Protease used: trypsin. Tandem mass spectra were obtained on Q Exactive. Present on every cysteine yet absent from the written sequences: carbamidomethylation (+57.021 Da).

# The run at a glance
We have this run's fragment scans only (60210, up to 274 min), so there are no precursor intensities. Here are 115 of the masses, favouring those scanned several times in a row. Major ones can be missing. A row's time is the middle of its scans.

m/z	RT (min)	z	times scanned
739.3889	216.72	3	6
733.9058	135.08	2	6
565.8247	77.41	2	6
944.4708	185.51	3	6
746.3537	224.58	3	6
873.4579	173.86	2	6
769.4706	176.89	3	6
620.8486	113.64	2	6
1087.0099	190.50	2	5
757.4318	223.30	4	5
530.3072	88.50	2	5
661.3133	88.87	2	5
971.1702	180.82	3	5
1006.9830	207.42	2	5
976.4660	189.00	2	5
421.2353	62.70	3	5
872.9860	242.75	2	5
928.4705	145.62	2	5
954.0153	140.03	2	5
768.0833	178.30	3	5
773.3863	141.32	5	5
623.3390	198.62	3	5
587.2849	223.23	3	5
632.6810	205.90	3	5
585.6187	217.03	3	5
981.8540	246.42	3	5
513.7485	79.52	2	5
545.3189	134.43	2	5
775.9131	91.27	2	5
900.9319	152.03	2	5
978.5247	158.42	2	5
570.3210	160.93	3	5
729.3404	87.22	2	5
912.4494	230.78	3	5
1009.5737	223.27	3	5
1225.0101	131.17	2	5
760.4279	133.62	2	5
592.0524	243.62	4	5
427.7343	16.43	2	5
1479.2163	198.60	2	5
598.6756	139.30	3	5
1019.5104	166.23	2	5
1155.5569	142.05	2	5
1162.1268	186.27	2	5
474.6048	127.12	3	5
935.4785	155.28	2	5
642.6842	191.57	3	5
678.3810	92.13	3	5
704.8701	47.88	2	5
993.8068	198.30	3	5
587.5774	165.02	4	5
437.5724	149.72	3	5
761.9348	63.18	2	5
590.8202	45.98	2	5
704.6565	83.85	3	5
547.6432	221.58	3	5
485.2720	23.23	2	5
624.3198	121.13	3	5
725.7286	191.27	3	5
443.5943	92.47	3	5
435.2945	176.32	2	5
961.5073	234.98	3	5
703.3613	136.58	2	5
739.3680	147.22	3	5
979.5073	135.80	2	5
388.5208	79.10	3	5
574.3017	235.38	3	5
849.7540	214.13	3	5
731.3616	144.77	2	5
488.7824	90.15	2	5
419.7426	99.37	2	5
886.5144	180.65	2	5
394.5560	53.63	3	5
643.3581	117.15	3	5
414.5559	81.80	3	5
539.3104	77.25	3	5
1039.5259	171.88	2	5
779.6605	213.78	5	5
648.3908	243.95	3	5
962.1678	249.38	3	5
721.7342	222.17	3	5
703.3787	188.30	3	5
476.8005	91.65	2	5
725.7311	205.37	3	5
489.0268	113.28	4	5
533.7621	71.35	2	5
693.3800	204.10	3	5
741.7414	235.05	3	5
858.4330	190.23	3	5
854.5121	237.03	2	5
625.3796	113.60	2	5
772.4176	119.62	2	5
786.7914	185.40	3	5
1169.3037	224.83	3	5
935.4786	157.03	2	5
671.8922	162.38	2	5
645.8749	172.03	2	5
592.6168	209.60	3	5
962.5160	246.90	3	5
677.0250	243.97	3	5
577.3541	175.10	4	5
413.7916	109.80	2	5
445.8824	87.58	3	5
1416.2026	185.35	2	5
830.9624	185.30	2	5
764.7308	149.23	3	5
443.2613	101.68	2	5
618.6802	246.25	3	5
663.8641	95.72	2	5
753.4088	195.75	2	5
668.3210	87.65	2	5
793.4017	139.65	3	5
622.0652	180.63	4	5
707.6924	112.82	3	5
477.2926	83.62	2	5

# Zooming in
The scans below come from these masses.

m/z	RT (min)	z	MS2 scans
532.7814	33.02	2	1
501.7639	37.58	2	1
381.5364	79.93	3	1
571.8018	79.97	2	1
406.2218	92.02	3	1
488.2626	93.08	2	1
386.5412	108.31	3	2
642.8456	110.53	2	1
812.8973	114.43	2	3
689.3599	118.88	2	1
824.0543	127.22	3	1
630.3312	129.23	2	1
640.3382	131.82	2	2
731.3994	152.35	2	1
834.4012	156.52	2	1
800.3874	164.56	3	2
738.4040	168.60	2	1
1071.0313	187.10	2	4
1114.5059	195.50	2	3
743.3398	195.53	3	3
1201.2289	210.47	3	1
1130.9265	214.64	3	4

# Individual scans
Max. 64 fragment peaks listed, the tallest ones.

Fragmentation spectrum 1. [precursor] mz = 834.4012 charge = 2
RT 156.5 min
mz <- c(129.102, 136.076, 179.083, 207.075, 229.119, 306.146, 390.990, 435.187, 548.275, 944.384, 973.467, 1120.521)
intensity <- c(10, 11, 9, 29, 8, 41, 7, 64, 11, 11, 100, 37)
Peak identities: immonium Y 136.076, a1 179.083, b1 207.075, internal-VE 229.119, b2 306.146, b3 435.187, b4 548.275, y9 973.467, y10 1120.521
Call: [Carbamyl]-YVELFPSTPEEASR
Estimated probability: 40%

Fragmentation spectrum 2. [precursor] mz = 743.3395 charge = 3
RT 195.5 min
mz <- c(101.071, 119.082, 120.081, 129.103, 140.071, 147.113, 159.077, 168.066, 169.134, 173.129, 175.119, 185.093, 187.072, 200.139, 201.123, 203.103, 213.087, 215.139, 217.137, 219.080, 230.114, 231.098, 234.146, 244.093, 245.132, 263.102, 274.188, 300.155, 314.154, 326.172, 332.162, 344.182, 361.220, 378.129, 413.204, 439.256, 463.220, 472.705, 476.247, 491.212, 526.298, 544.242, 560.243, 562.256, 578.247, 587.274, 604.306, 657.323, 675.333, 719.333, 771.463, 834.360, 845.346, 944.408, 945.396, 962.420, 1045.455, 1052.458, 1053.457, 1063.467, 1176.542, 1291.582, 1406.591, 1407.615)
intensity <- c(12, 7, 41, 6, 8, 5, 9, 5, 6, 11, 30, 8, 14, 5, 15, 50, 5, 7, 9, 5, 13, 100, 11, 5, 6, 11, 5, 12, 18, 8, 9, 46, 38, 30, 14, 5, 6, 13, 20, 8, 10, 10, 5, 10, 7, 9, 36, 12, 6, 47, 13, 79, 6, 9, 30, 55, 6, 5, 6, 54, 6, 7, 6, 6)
Peak identities: no assignments
Call: no confident match

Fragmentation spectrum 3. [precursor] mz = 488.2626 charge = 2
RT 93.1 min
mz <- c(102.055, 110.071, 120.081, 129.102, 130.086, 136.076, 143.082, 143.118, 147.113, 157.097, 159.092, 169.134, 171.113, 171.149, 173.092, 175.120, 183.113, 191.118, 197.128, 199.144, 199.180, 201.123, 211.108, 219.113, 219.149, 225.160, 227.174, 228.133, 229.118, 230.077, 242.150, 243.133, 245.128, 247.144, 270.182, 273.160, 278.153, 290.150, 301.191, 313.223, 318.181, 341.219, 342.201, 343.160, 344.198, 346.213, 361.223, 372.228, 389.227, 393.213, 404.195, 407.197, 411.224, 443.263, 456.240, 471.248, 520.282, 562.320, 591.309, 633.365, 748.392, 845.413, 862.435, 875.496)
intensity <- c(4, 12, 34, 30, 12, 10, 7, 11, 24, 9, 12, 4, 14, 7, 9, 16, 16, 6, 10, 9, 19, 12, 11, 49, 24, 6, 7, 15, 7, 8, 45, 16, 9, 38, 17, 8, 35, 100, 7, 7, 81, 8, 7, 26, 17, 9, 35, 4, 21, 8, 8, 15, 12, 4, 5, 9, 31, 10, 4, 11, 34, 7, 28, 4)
Peak identities: immonium E 102.055, y1-H2O 129.102, y1-NH3 130.086, y1 147.113, b2-NH3 211.108, b2 228.133, y2 278.153, internal-DIL 342.201, b3 343.160, y3 407.197, b4 456.240, internal-DILE 471.248, y4 520.282, y5 633.365, y6 748.392, y7-NH3 845.413, y7 862.435
Call: LNDILEMK
Estimated probability: 99%

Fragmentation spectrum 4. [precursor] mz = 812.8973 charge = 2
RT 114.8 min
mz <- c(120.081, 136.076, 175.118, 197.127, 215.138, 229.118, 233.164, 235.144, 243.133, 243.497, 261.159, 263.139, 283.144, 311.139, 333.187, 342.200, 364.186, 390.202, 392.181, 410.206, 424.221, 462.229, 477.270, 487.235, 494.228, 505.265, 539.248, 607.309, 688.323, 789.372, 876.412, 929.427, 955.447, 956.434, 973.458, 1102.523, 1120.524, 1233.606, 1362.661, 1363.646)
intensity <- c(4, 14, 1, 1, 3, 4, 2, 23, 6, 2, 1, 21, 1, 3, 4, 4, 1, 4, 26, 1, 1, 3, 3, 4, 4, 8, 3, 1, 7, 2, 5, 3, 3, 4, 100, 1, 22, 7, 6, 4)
Peak identities: immonium F 120.081, immonium Y 136.076, y1 175.118, internal-EL-CO 215.138, internal-VE 229.118, internal-LF-CO 233.164, a2 235.144, internal-EL 243.133, internal-LF 261.159, b2 263.139, y3 333.187, internal-VEL 342.200, a3 364.186, internal-ELF 390.202, b3 392.181, y4 462.229, a4 477.270, y9^2 487.235, b4 505.265, y6 688.323, y7 789.372, y8 876.412, y9-H2O 955.447, y9-NH3 956.434, y9 973.458, y10-H2O 1102.523, y10 1120.524, y11 1233.606, y12 1362.661, b12 1363.646
Call: YVELFPSTPEEASR
Estimated probability: 99%

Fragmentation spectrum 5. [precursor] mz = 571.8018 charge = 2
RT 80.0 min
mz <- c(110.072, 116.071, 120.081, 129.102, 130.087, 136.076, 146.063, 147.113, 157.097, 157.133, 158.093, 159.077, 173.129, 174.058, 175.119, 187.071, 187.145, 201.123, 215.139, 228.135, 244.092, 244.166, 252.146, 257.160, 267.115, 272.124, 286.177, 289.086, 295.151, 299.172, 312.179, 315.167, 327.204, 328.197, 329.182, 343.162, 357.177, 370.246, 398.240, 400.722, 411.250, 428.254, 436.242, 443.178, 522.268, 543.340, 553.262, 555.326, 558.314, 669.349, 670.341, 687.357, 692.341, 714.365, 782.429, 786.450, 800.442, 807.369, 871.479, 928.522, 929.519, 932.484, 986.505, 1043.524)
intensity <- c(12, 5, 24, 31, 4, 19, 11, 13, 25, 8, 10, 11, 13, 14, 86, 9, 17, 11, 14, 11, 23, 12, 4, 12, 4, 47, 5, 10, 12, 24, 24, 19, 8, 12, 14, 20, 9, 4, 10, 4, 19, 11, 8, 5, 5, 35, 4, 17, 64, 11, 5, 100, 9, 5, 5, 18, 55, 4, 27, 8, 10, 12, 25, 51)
Peak identities: immonium H 110.072, immonium F 120.081, a2 129.102, b2 157.097, y1-NH3 158.093, internal-DA-CO 159.077, y1 175.119, internal-DA 187.071, internal-GDA 244.092, b3 272.124, y2-NH3 295.151, y2 312.179, a4 315.167, b4 343.162, internal-GDAL 357.177, y6^2 400.722, y3 411.250, y7^2 436.242, y9^2 522.268, y4 558.314, y5-H2O 669.349, y5 687.357, y6-H2O 782.429, y6 800.442, y7 871.479, y8 986.505, y9 1043.524
Call: VGDALEFVHR
Estimated probability: 99%

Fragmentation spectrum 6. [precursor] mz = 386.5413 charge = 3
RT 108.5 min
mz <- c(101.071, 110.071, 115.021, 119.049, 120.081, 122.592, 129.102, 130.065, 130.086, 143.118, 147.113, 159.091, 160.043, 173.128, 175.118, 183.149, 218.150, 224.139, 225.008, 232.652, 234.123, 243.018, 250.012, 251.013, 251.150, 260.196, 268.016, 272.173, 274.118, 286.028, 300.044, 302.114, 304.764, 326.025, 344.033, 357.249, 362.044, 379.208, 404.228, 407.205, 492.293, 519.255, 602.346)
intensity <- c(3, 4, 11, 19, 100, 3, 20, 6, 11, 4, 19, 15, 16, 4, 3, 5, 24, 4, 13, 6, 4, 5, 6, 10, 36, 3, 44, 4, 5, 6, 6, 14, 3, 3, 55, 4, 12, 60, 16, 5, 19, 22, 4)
Peak identities: immonium Q 101.071, immonium H 110.071, immonium F 120.081, y1-H2O 129.102, y1-NH3 130.086, y1 147.113, immonium W 159.091, y2 218.150, b2 251.150, internal-DW-CO 274.118, internal-DW 302.114, b3 379.208, y3 404.228, b4 492.293, y4 519.255
Call: IHQLFDWAK
Estimated probability: 50%
Other candidates: IHQIFDWAK (prob. 50%)
Mass alone cannot separate the I and L versions.

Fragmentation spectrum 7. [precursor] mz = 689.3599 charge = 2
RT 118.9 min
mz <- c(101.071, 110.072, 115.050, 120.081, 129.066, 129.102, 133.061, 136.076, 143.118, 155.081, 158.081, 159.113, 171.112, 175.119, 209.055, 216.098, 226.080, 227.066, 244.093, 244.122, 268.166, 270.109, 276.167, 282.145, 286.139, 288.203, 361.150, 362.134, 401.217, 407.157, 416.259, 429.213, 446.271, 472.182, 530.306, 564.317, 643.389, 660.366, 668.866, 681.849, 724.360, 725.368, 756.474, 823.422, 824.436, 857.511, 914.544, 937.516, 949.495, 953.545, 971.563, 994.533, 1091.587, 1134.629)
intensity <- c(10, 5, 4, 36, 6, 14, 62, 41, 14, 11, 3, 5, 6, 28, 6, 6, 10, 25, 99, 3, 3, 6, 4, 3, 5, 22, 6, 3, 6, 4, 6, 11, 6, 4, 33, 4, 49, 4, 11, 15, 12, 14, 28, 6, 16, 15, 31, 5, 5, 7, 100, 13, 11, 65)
Peak identities: no assignments
Call: not identified

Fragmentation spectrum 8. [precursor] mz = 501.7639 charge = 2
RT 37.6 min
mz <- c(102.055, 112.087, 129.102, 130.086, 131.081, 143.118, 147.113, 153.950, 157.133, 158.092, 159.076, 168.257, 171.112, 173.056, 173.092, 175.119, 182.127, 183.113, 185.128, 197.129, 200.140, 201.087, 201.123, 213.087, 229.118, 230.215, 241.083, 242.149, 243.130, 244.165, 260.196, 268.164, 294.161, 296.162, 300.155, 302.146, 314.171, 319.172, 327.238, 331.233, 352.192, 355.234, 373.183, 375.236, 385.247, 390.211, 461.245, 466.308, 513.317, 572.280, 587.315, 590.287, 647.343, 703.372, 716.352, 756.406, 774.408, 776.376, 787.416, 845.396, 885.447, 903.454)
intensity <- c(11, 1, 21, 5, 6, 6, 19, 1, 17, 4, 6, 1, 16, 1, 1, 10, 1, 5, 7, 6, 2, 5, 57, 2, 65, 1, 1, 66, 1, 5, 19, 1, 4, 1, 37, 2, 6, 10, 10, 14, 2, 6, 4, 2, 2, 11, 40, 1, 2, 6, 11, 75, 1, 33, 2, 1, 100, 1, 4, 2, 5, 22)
Peak identities: immonium E 102.055, immonium R-NH3 112.087, internal-AI-CO 157.133, y1-NH3 158.092, internal-EA-CO 173.092, y1 175.119, internal-AI 185.128, internal-EA 201.087, a2 201.123, b2 229.118, internal-EAI-H2O 296.162, b3 300.155, y3-NH3 302.146, internal-EAI 314.171, y3 319.172, y7^2 352.192, y4-NH3 373.183, y4 390.211, y5 461.245, y6-H2O 572.280, y6 590.287, y7 703.372, y8-H2O 756.406, y8 774.408, y9-H2O 885.447, y9 903.454
Call: VEAIEAAGSR
Estimated probability: 99%

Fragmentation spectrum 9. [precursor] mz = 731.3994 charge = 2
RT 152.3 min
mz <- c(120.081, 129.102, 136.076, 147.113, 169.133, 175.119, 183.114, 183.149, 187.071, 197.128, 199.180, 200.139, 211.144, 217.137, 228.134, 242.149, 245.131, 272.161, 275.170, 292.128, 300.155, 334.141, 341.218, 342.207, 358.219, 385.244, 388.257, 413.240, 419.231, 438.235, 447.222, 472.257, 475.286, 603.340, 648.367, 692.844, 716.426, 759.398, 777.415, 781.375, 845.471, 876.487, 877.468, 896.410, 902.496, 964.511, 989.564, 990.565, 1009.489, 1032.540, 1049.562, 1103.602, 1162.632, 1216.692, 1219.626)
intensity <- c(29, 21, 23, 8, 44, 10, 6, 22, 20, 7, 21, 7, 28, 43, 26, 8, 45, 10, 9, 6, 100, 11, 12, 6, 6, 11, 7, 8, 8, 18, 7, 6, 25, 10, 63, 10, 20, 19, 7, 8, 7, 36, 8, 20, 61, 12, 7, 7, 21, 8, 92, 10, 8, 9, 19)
Peak identities: immonium F 120.081, y1-H2O 129.102, y1 147.113, b2 187.071, a3 272.161, b3 300.155, internal-FGE 334.141, a4 385.244, y3 388.257, b4 413.240, internal-IFGE 447.222, y4 475.286, y5 603.340, y6 716.426, y7 845.471, y8 902.496, y9-NH3 1032.540, y9 1049.562, y10 1162.632
Call: ADLIFGEIQSQIK
Estimated probability: 99%

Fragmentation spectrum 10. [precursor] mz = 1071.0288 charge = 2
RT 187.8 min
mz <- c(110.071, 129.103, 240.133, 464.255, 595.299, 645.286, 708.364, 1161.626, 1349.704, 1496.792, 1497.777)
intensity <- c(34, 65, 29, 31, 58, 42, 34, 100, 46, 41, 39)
Peak identities: y1-H2O 129.103, b2-H2O 240.133, y4 464.255, y5 595.299, y6 708.364, y11 1161.626, y13 1349.704, y14 1496.792
Call: KEEEEFSTGPLSVLMMSVK
Estimated probability: 90%

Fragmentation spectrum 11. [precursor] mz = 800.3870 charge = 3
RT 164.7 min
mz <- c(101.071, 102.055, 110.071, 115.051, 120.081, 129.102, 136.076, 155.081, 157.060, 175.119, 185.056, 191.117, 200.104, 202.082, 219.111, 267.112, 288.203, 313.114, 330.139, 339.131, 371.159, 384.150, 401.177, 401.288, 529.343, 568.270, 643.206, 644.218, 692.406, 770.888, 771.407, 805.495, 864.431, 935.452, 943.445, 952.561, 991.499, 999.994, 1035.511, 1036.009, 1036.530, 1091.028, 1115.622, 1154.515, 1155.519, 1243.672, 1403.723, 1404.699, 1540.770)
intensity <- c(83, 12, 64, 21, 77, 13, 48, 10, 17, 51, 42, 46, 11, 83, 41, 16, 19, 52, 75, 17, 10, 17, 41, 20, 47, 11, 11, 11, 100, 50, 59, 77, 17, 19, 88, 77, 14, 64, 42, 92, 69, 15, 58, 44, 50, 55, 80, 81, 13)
Peak identities: immonium Q 101.071, immonium E 102.055, immonium H 110.071, immonium F 120.081, immonium Y 136.076, y1 175.119, b2-NH3 185.056, internal-QA 200.104, b2 202.082, y2 288.203, b3-NH3 313.114, b3 330.139, b4-NH3 384.150, b4 401.177, y3 401.288, y4 529.343, y5 692.406, y11^2 770.888, y6 805.495, y14^2 943.445, y7 952.561, y15^2 999.994, y16^2 1035.511, y16^2 iso1 1036.009, y17-NH3^2 1091.028, y8 1115.622, y9 1243.672, y10 1403.723, y11 1540.770
Call: SNQALSEEHCQYFLYQILR
Estimated probability: 99%

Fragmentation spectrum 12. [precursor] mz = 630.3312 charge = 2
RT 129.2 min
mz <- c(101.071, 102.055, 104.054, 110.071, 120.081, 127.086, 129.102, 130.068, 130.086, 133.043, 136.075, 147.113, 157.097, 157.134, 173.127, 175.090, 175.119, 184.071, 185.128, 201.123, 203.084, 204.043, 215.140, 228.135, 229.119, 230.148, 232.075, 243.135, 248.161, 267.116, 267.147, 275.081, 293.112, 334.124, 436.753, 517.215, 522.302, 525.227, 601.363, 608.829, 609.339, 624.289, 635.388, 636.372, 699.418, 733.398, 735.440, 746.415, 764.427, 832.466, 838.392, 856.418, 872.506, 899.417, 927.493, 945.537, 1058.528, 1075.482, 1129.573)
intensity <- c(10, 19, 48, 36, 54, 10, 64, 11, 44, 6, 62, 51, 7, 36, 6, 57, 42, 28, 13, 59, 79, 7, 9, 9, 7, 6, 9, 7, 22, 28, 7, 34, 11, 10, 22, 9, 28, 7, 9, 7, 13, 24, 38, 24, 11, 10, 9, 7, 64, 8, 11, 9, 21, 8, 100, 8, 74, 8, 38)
Peak identities: immonium Q 101.071, immonium H 110.071, immonium F 120.081, y1-H2O 129.102, y1-NH3 130.086, immonium C(cam) 133.043, y1 147.113, b1 204.043, y2-H2O 230.148, y2 248.161, b2 275.081, y7^2 436.753, b4 525.227, b5 624.289, y5 636.372, y6 735.440, y7 872.506, b7 899.417
Call: [Carbamyl]-CALHVFQLTK
Estimated probability: 65%

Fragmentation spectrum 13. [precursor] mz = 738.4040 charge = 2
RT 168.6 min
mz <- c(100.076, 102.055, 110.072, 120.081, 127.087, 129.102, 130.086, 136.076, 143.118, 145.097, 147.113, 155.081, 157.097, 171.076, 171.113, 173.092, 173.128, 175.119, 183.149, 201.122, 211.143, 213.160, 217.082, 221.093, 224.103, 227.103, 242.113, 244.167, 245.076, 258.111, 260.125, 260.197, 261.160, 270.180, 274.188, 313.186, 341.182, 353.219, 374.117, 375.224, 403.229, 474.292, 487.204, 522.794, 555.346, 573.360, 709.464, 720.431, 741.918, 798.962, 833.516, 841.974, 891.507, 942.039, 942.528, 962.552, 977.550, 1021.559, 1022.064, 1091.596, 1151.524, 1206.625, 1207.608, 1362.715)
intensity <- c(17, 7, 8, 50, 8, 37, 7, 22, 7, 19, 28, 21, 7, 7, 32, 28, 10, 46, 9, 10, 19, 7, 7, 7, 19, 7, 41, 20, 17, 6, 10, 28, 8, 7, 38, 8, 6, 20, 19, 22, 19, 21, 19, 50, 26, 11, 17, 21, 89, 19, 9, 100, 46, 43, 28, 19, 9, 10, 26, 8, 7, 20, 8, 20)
Peak identities: immonium E 102.055, immonium F 120.081, y1-H2O 129.102, y1-NH3 130.086, a2 143.118, y1 147.113, b2 171.113, y2 260.197, b3 270.180, internal-DEE 374.117, y3 375.224, y4 474.292, internal-DEEI 487.204, y5-H2O 555.346, y5 573.360, y6 720.431, y7 833.516, y8 962.552, y9 1091.596, y10 1206.625, y12 1362.715
Call: IGVDEEIFVVDLK
Estimated probability: 99%

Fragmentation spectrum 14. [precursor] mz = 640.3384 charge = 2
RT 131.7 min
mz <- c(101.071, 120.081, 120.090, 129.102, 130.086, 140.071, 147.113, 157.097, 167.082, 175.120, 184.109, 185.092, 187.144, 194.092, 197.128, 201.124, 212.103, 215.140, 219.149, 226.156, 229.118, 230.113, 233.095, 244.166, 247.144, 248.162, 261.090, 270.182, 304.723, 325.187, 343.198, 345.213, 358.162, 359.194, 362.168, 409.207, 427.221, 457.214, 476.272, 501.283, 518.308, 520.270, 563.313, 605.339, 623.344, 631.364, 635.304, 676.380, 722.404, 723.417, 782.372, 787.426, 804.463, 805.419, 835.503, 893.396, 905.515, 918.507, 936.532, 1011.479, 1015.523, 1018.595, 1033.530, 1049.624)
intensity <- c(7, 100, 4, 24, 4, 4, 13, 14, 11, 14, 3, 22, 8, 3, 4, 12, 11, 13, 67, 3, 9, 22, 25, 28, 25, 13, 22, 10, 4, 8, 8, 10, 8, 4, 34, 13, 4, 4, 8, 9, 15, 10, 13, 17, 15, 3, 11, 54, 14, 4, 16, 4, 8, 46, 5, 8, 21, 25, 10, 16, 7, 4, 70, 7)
Peak identities: immonium Q 101.071, immonium F 120.081, y1-H2O 129.102, y1-NH3 130.086, y1 147.113, y2-H2O 226.156, a2 233.095, y2 244.166, b2 261.090, internal-LTQ-H2O 325.187, internal-LTQ 343.198, y3 345.213, b4-H2O 457.214, y9-NH3^2 501.283, y5 563.313, y7-NH3 787.426, y7 804.463, y8 905.515, y9 1018.595
Call: EMLTQIFATPK with an M+1 precursor
Estimated probability: 90%

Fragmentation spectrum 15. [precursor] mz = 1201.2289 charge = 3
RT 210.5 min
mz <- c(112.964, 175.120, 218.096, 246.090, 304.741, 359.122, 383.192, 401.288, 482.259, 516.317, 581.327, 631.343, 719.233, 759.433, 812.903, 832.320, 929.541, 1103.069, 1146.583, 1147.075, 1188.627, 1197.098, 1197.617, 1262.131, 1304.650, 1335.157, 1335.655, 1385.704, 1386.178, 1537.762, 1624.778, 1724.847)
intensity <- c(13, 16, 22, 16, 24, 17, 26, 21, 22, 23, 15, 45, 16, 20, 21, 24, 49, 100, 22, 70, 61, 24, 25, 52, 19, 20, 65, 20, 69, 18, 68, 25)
Peak identities: y1 175.120, a2 218.096, b2 246.090, internal-DEN 359.122, internal-PGVE 383.192, y3 401.288, internal-PGVEV 482.259, y4 516.317, internal-PGVEVV 581.327, y5 631.343, b6 719.233, y6 759.433, y14^2 812.903, b7 832.320, y8 929.541, y20^2 1103.069, y21^2 1146.583, y10 1188.627, y22^2 1197.098, y24^2 1335.157, y25^2 1385.704, y13 1537.762, y14 1624.778
Call: NMDDENLTFETSPGVEVVSSFDQMGIKDDLLR
Estimated probability: 99%

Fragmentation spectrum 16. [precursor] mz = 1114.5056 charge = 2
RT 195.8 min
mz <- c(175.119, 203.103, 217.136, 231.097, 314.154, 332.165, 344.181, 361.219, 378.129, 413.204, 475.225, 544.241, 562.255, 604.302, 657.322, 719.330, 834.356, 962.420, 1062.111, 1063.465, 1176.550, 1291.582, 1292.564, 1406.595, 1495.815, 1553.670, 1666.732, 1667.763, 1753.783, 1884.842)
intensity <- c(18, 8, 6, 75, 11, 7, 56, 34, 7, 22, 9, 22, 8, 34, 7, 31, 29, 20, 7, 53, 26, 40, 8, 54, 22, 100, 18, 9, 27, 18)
Peak identities: y1 175.119, internal-MSI-H2O 314.154, internal-MSI 332.165, b3 344.181, y3 361.219, internal-FDD 378.129, b4 475.225, b5-H2O 544.241, b5 562.255, y5 604.302, b6-H2O 657.322, y6 719.330, y7 834.356, y8 962.420, y9 1063.465, y10 1176.550, y11 1291.582, y12 1406.595, y13 1553.670, y14 1666.732, y15 1753.783, y16 1884.842
Call: TE[Methyl]VMSIFDDLTQDDQDSVR
Estimated probability: 40%

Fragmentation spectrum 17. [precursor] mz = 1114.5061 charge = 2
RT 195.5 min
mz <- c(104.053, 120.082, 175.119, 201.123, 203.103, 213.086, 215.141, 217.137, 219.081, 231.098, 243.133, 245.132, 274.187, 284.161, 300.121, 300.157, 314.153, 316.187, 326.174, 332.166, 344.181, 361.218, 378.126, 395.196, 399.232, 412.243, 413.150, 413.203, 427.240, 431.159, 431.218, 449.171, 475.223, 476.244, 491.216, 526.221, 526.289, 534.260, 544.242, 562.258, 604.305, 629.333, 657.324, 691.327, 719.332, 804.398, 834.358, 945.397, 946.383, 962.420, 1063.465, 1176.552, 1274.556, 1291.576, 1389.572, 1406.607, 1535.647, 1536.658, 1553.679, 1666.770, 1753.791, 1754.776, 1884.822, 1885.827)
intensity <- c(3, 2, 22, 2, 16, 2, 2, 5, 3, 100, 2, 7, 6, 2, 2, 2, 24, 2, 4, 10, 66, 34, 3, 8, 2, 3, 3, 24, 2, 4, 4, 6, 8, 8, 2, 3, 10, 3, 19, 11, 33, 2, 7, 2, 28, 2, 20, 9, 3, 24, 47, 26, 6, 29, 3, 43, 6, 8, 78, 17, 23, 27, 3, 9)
Peak identities: no assignments
Call: no reliable match

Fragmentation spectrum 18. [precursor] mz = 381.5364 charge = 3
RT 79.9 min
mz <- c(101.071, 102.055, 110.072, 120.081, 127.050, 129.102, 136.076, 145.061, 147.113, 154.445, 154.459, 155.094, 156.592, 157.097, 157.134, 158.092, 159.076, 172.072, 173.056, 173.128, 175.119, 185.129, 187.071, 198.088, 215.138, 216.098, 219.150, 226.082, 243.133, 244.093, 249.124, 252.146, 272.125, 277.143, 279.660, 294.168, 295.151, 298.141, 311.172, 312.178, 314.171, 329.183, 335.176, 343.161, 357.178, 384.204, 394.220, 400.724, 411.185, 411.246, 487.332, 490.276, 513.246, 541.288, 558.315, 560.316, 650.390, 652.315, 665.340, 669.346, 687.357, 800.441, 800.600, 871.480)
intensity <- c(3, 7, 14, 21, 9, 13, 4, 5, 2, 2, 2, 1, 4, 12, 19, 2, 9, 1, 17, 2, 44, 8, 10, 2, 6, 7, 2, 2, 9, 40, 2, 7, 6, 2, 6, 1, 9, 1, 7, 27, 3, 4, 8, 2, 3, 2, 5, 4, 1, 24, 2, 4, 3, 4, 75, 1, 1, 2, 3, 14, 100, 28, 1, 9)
Same neutral mass as scan 5, at another charge and at about the same time. The peaks in common include scan 5's y1, y2, y3, y4, y5, y6, y6^2 and y7.
Peak identities: immonium E 102.055, immonium H 110.072, immonium F 120.081, a2 129.102, internal-GD-CO 145.061, y2^2 156.592, b2 157.097, internal-AL-CO 157.134, y1-NH3 158.092, internal-DA-CO 159.076, internal-GD 173.056, y1 175.119, internal-AL 185.129, internal-DA 187.071, internal-LE-CO 215.138, internal-LE 243.133, internal-GDA 244.093, b3 272.125, y4^2 279.660, y2-H2O 294.168, y2-NH3 295.151, y2 312.178, internal-ALE 314.171, y5-H2O^2 335.176, b4 343.161, internal-GDAL 357.178, internal-FVH 384.204, y3-NH3 394.220, y6^2 400.724, y3 411.246, internal-EFVH 513.246, y4-NH3 541.288, y4 558.315, y5-H2O 669.346, y5 687.357, y6 800.441, y7 871.480
Call: VGDALEFVHR
Estimated probability: 99%

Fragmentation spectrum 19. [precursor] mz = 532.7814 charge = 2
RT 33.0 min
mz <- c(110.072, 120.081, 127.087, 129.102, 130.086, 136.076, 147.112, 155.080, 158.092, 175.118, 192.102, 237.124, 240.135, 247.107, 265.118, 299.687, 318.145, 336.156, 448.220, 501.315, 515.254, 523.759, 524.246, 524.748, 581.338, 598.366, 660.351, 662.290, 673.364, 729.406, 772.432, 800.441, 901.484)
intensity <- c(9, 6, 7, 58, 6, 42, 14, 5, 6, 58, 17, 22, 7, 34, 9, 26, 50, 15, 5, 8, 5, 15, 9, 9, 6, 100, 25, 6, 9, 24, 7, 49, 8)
Peak identities: immonium Y 136.076, y1-NH3 158.092, y1 175.118, a2 237.124, b2-H2O 247.107, b2 265.118, y5^2 299.687, b3-H2O 318.145, b3 336.156, y4 501.315, y5-NH3 581.338, y5 598.366, y6 729.406, y7 800.441, y8 901.484
Call: YTAMPPTKR
Estimated probability: 99%

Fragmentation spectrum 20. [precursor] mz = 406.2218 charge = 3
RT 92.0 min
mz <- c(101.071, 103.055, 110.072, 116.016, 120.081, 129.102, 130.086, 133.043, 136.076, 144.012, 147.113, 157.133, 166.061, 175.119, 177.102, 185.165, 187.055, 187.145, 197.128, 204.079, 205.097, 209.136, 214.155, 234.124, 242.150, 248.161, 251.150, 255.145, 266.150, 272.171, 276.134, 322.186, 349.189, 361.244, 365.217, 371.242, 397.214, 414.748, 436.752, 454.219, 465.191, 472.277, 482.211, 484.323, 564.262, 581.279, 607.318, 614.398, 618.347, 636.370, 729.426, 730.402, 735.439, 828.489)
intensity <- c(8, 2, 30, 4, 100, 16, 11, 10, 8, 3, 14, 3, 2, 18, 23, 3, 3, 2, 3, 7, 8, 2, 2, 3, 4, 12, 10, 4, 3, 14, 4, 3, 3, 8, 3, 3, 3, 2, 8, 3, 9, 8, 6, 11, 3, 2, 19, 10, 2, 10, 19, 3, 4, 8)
Peak identities: immonium Q 101.071, immonium H 110.072, immonium F 120.081, y1-H2O 129.102, y1-NH3 130.086, a1 133.043, y1 147.113, a2 204.079, internal-QL-CO 214.155, internal-QL 242.150, y2 248.161, internal-LH 251.150, internal-FQ 276.134, internal-ALH 322.186, y3 361.244, y7^2 436.752, a4 454.219, y4-NH3 472.277, b4 482.211, b5 581.279, y5 636.370, y6 735.439
Call: CALHVFQLTK
Estimated probability: 99%

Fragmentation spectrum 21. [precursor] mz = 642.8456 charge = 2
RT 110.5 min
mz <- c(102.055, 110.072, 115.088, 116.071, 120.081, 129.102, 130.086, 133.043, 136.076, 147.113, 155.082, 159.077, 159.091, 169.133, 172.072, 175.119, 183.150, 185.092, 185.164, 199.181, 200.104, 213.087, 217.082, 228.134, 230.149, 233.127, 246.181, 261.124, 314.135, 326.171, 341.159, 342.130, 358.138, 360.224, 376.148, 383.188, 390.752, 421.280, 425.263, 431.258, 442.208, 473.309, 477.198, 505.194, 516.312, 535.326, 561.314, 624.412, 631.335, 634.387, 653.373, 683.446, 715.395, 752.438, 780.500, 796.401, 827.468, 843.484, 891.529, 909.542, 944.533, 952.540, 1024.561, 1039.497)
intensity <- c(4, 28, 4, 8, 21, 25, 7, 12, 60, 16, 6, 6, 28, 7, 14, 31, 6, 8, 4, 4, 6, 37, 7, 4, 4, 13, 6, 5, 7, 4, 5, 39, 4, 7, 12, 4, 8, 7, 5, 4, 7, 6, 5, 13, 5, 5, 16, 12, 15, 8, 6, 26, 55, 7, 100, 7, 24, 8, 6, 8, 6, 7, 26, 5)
Peak identities: immonium E 102.055, y1-H2O 129.102, y1-NH3 130.086, immonium Y 136.076, y1 147.113, a2 233.127, y2 246.181, b2 261.124, internal-PDE 342.130, b3-H2O 358.138, y3 360.224, b3 376.148, y7^2 390.752, internal-PPLL 421.280, y4 473.309, a4 477.198, b4 505.194, internal-PPLLN 535.326, y10^2 561.314, y6 683.446, y7 780.500, y8-H2O 891.529, y8 909.542, y9 1024.561
Call: YPDEPPLLNVK
Estimated probability: 99%

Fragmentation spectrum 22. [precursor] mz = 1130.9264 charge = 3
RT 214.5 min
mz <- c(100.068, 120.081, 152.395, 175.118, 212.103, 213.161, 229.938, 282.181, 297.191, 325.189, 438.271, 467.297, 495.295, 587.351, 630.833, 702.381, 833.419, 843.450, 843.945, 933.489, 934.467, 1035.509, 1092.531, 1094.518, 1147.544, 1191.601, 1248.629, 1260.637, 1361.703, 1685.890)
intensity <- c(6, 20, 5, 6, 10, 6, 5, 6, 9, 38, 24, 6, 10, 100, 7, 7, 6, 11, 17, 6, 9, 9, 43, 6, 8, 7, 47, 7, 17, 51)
Peak identities: immonium F 120.081, y1 175.118, internal-PGG 212.103, b2 213.161, b3-H2O 282.181, internal-AVPG 325.189, internal-PGGLI 438.271, internal-PGGLIG 495.295, y5 587.351, y6 702.381, y7 833.419, y17^2 843.450, y17^2 iso1 843.945, y8 934.467, y9 1035.509, y10 1092.531, b10 1147.544, y11 1191.601, y12 1248.629, b11 1260.637, y13 1361.703, y17 1685.890
Call: IVSLYAEQNELQFAVPGGLIGVGTTMDPTLTR
Estimated probability: 90%

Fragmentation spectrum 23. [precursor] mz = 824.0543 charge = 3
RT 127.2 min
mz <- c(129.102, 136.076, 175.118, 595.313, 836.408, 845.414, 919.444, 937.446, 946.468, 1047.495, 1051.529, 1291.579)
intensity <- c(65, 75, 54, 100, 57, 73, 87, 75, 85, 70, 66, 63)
Peak identities: immonium Y 136.076, y1 175.118, y5 595.313, b7 836.408, y7 845.414, b8-H2O 919.444, b8 937.446, y8 946.468, y9 1047.495, y11 1291.579
Call: NARPYSFTLEEDTTSYGTYVR
Estimated probability: 90%

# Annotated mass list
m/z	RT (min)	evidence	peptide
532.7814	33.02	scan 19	YTAMPPTKR
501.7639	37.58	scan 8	VEAIEAAGSR
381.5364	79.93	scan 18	VGDALEFVHR
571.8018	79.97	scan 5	VGDALEFVHR
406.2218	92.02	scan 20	CALHVFQLTK
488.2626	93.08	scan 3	LNDILEMK
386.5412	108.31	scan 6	IHQLFDWAK (I or L uncertain)
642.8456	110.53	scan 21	YPDEPPLLNVK
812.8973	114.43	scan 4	YVELFPSTPEEASR
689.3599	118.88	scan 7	unlabelled
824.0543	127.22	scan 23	NARPYSFTLEEDTTSYGTYVR
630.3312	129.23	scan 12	[Carbamyl]-CALHVFQLTK (uncertain)
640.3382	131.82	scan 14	EMLTQIFATPK with an M+1 precursor
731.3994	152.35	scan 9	ADLIFGEIQSQIK
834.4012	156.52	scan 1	[Carbamyl]-YVELFPSTPEEASR (only a guess)
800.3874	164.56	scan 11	SNQALSEEHCQYFLYQILR
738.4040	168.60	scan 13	IGVDEEIFVVDLK
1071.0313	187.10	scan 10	KEEEEFSTGPLSVLMMSVK
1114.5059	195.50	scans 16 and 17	TE[Methyl]VMSIFDDLTQDDQDSVR (only a guess)
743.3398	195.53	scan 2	unlabelled
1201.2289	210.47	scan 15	NMDDENLTFETSPGVEVVSSFDQMGIKDDLLR
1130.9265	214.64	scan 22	IVSLYAEQNELQFAVPGGLIGVGTTMDPTLTR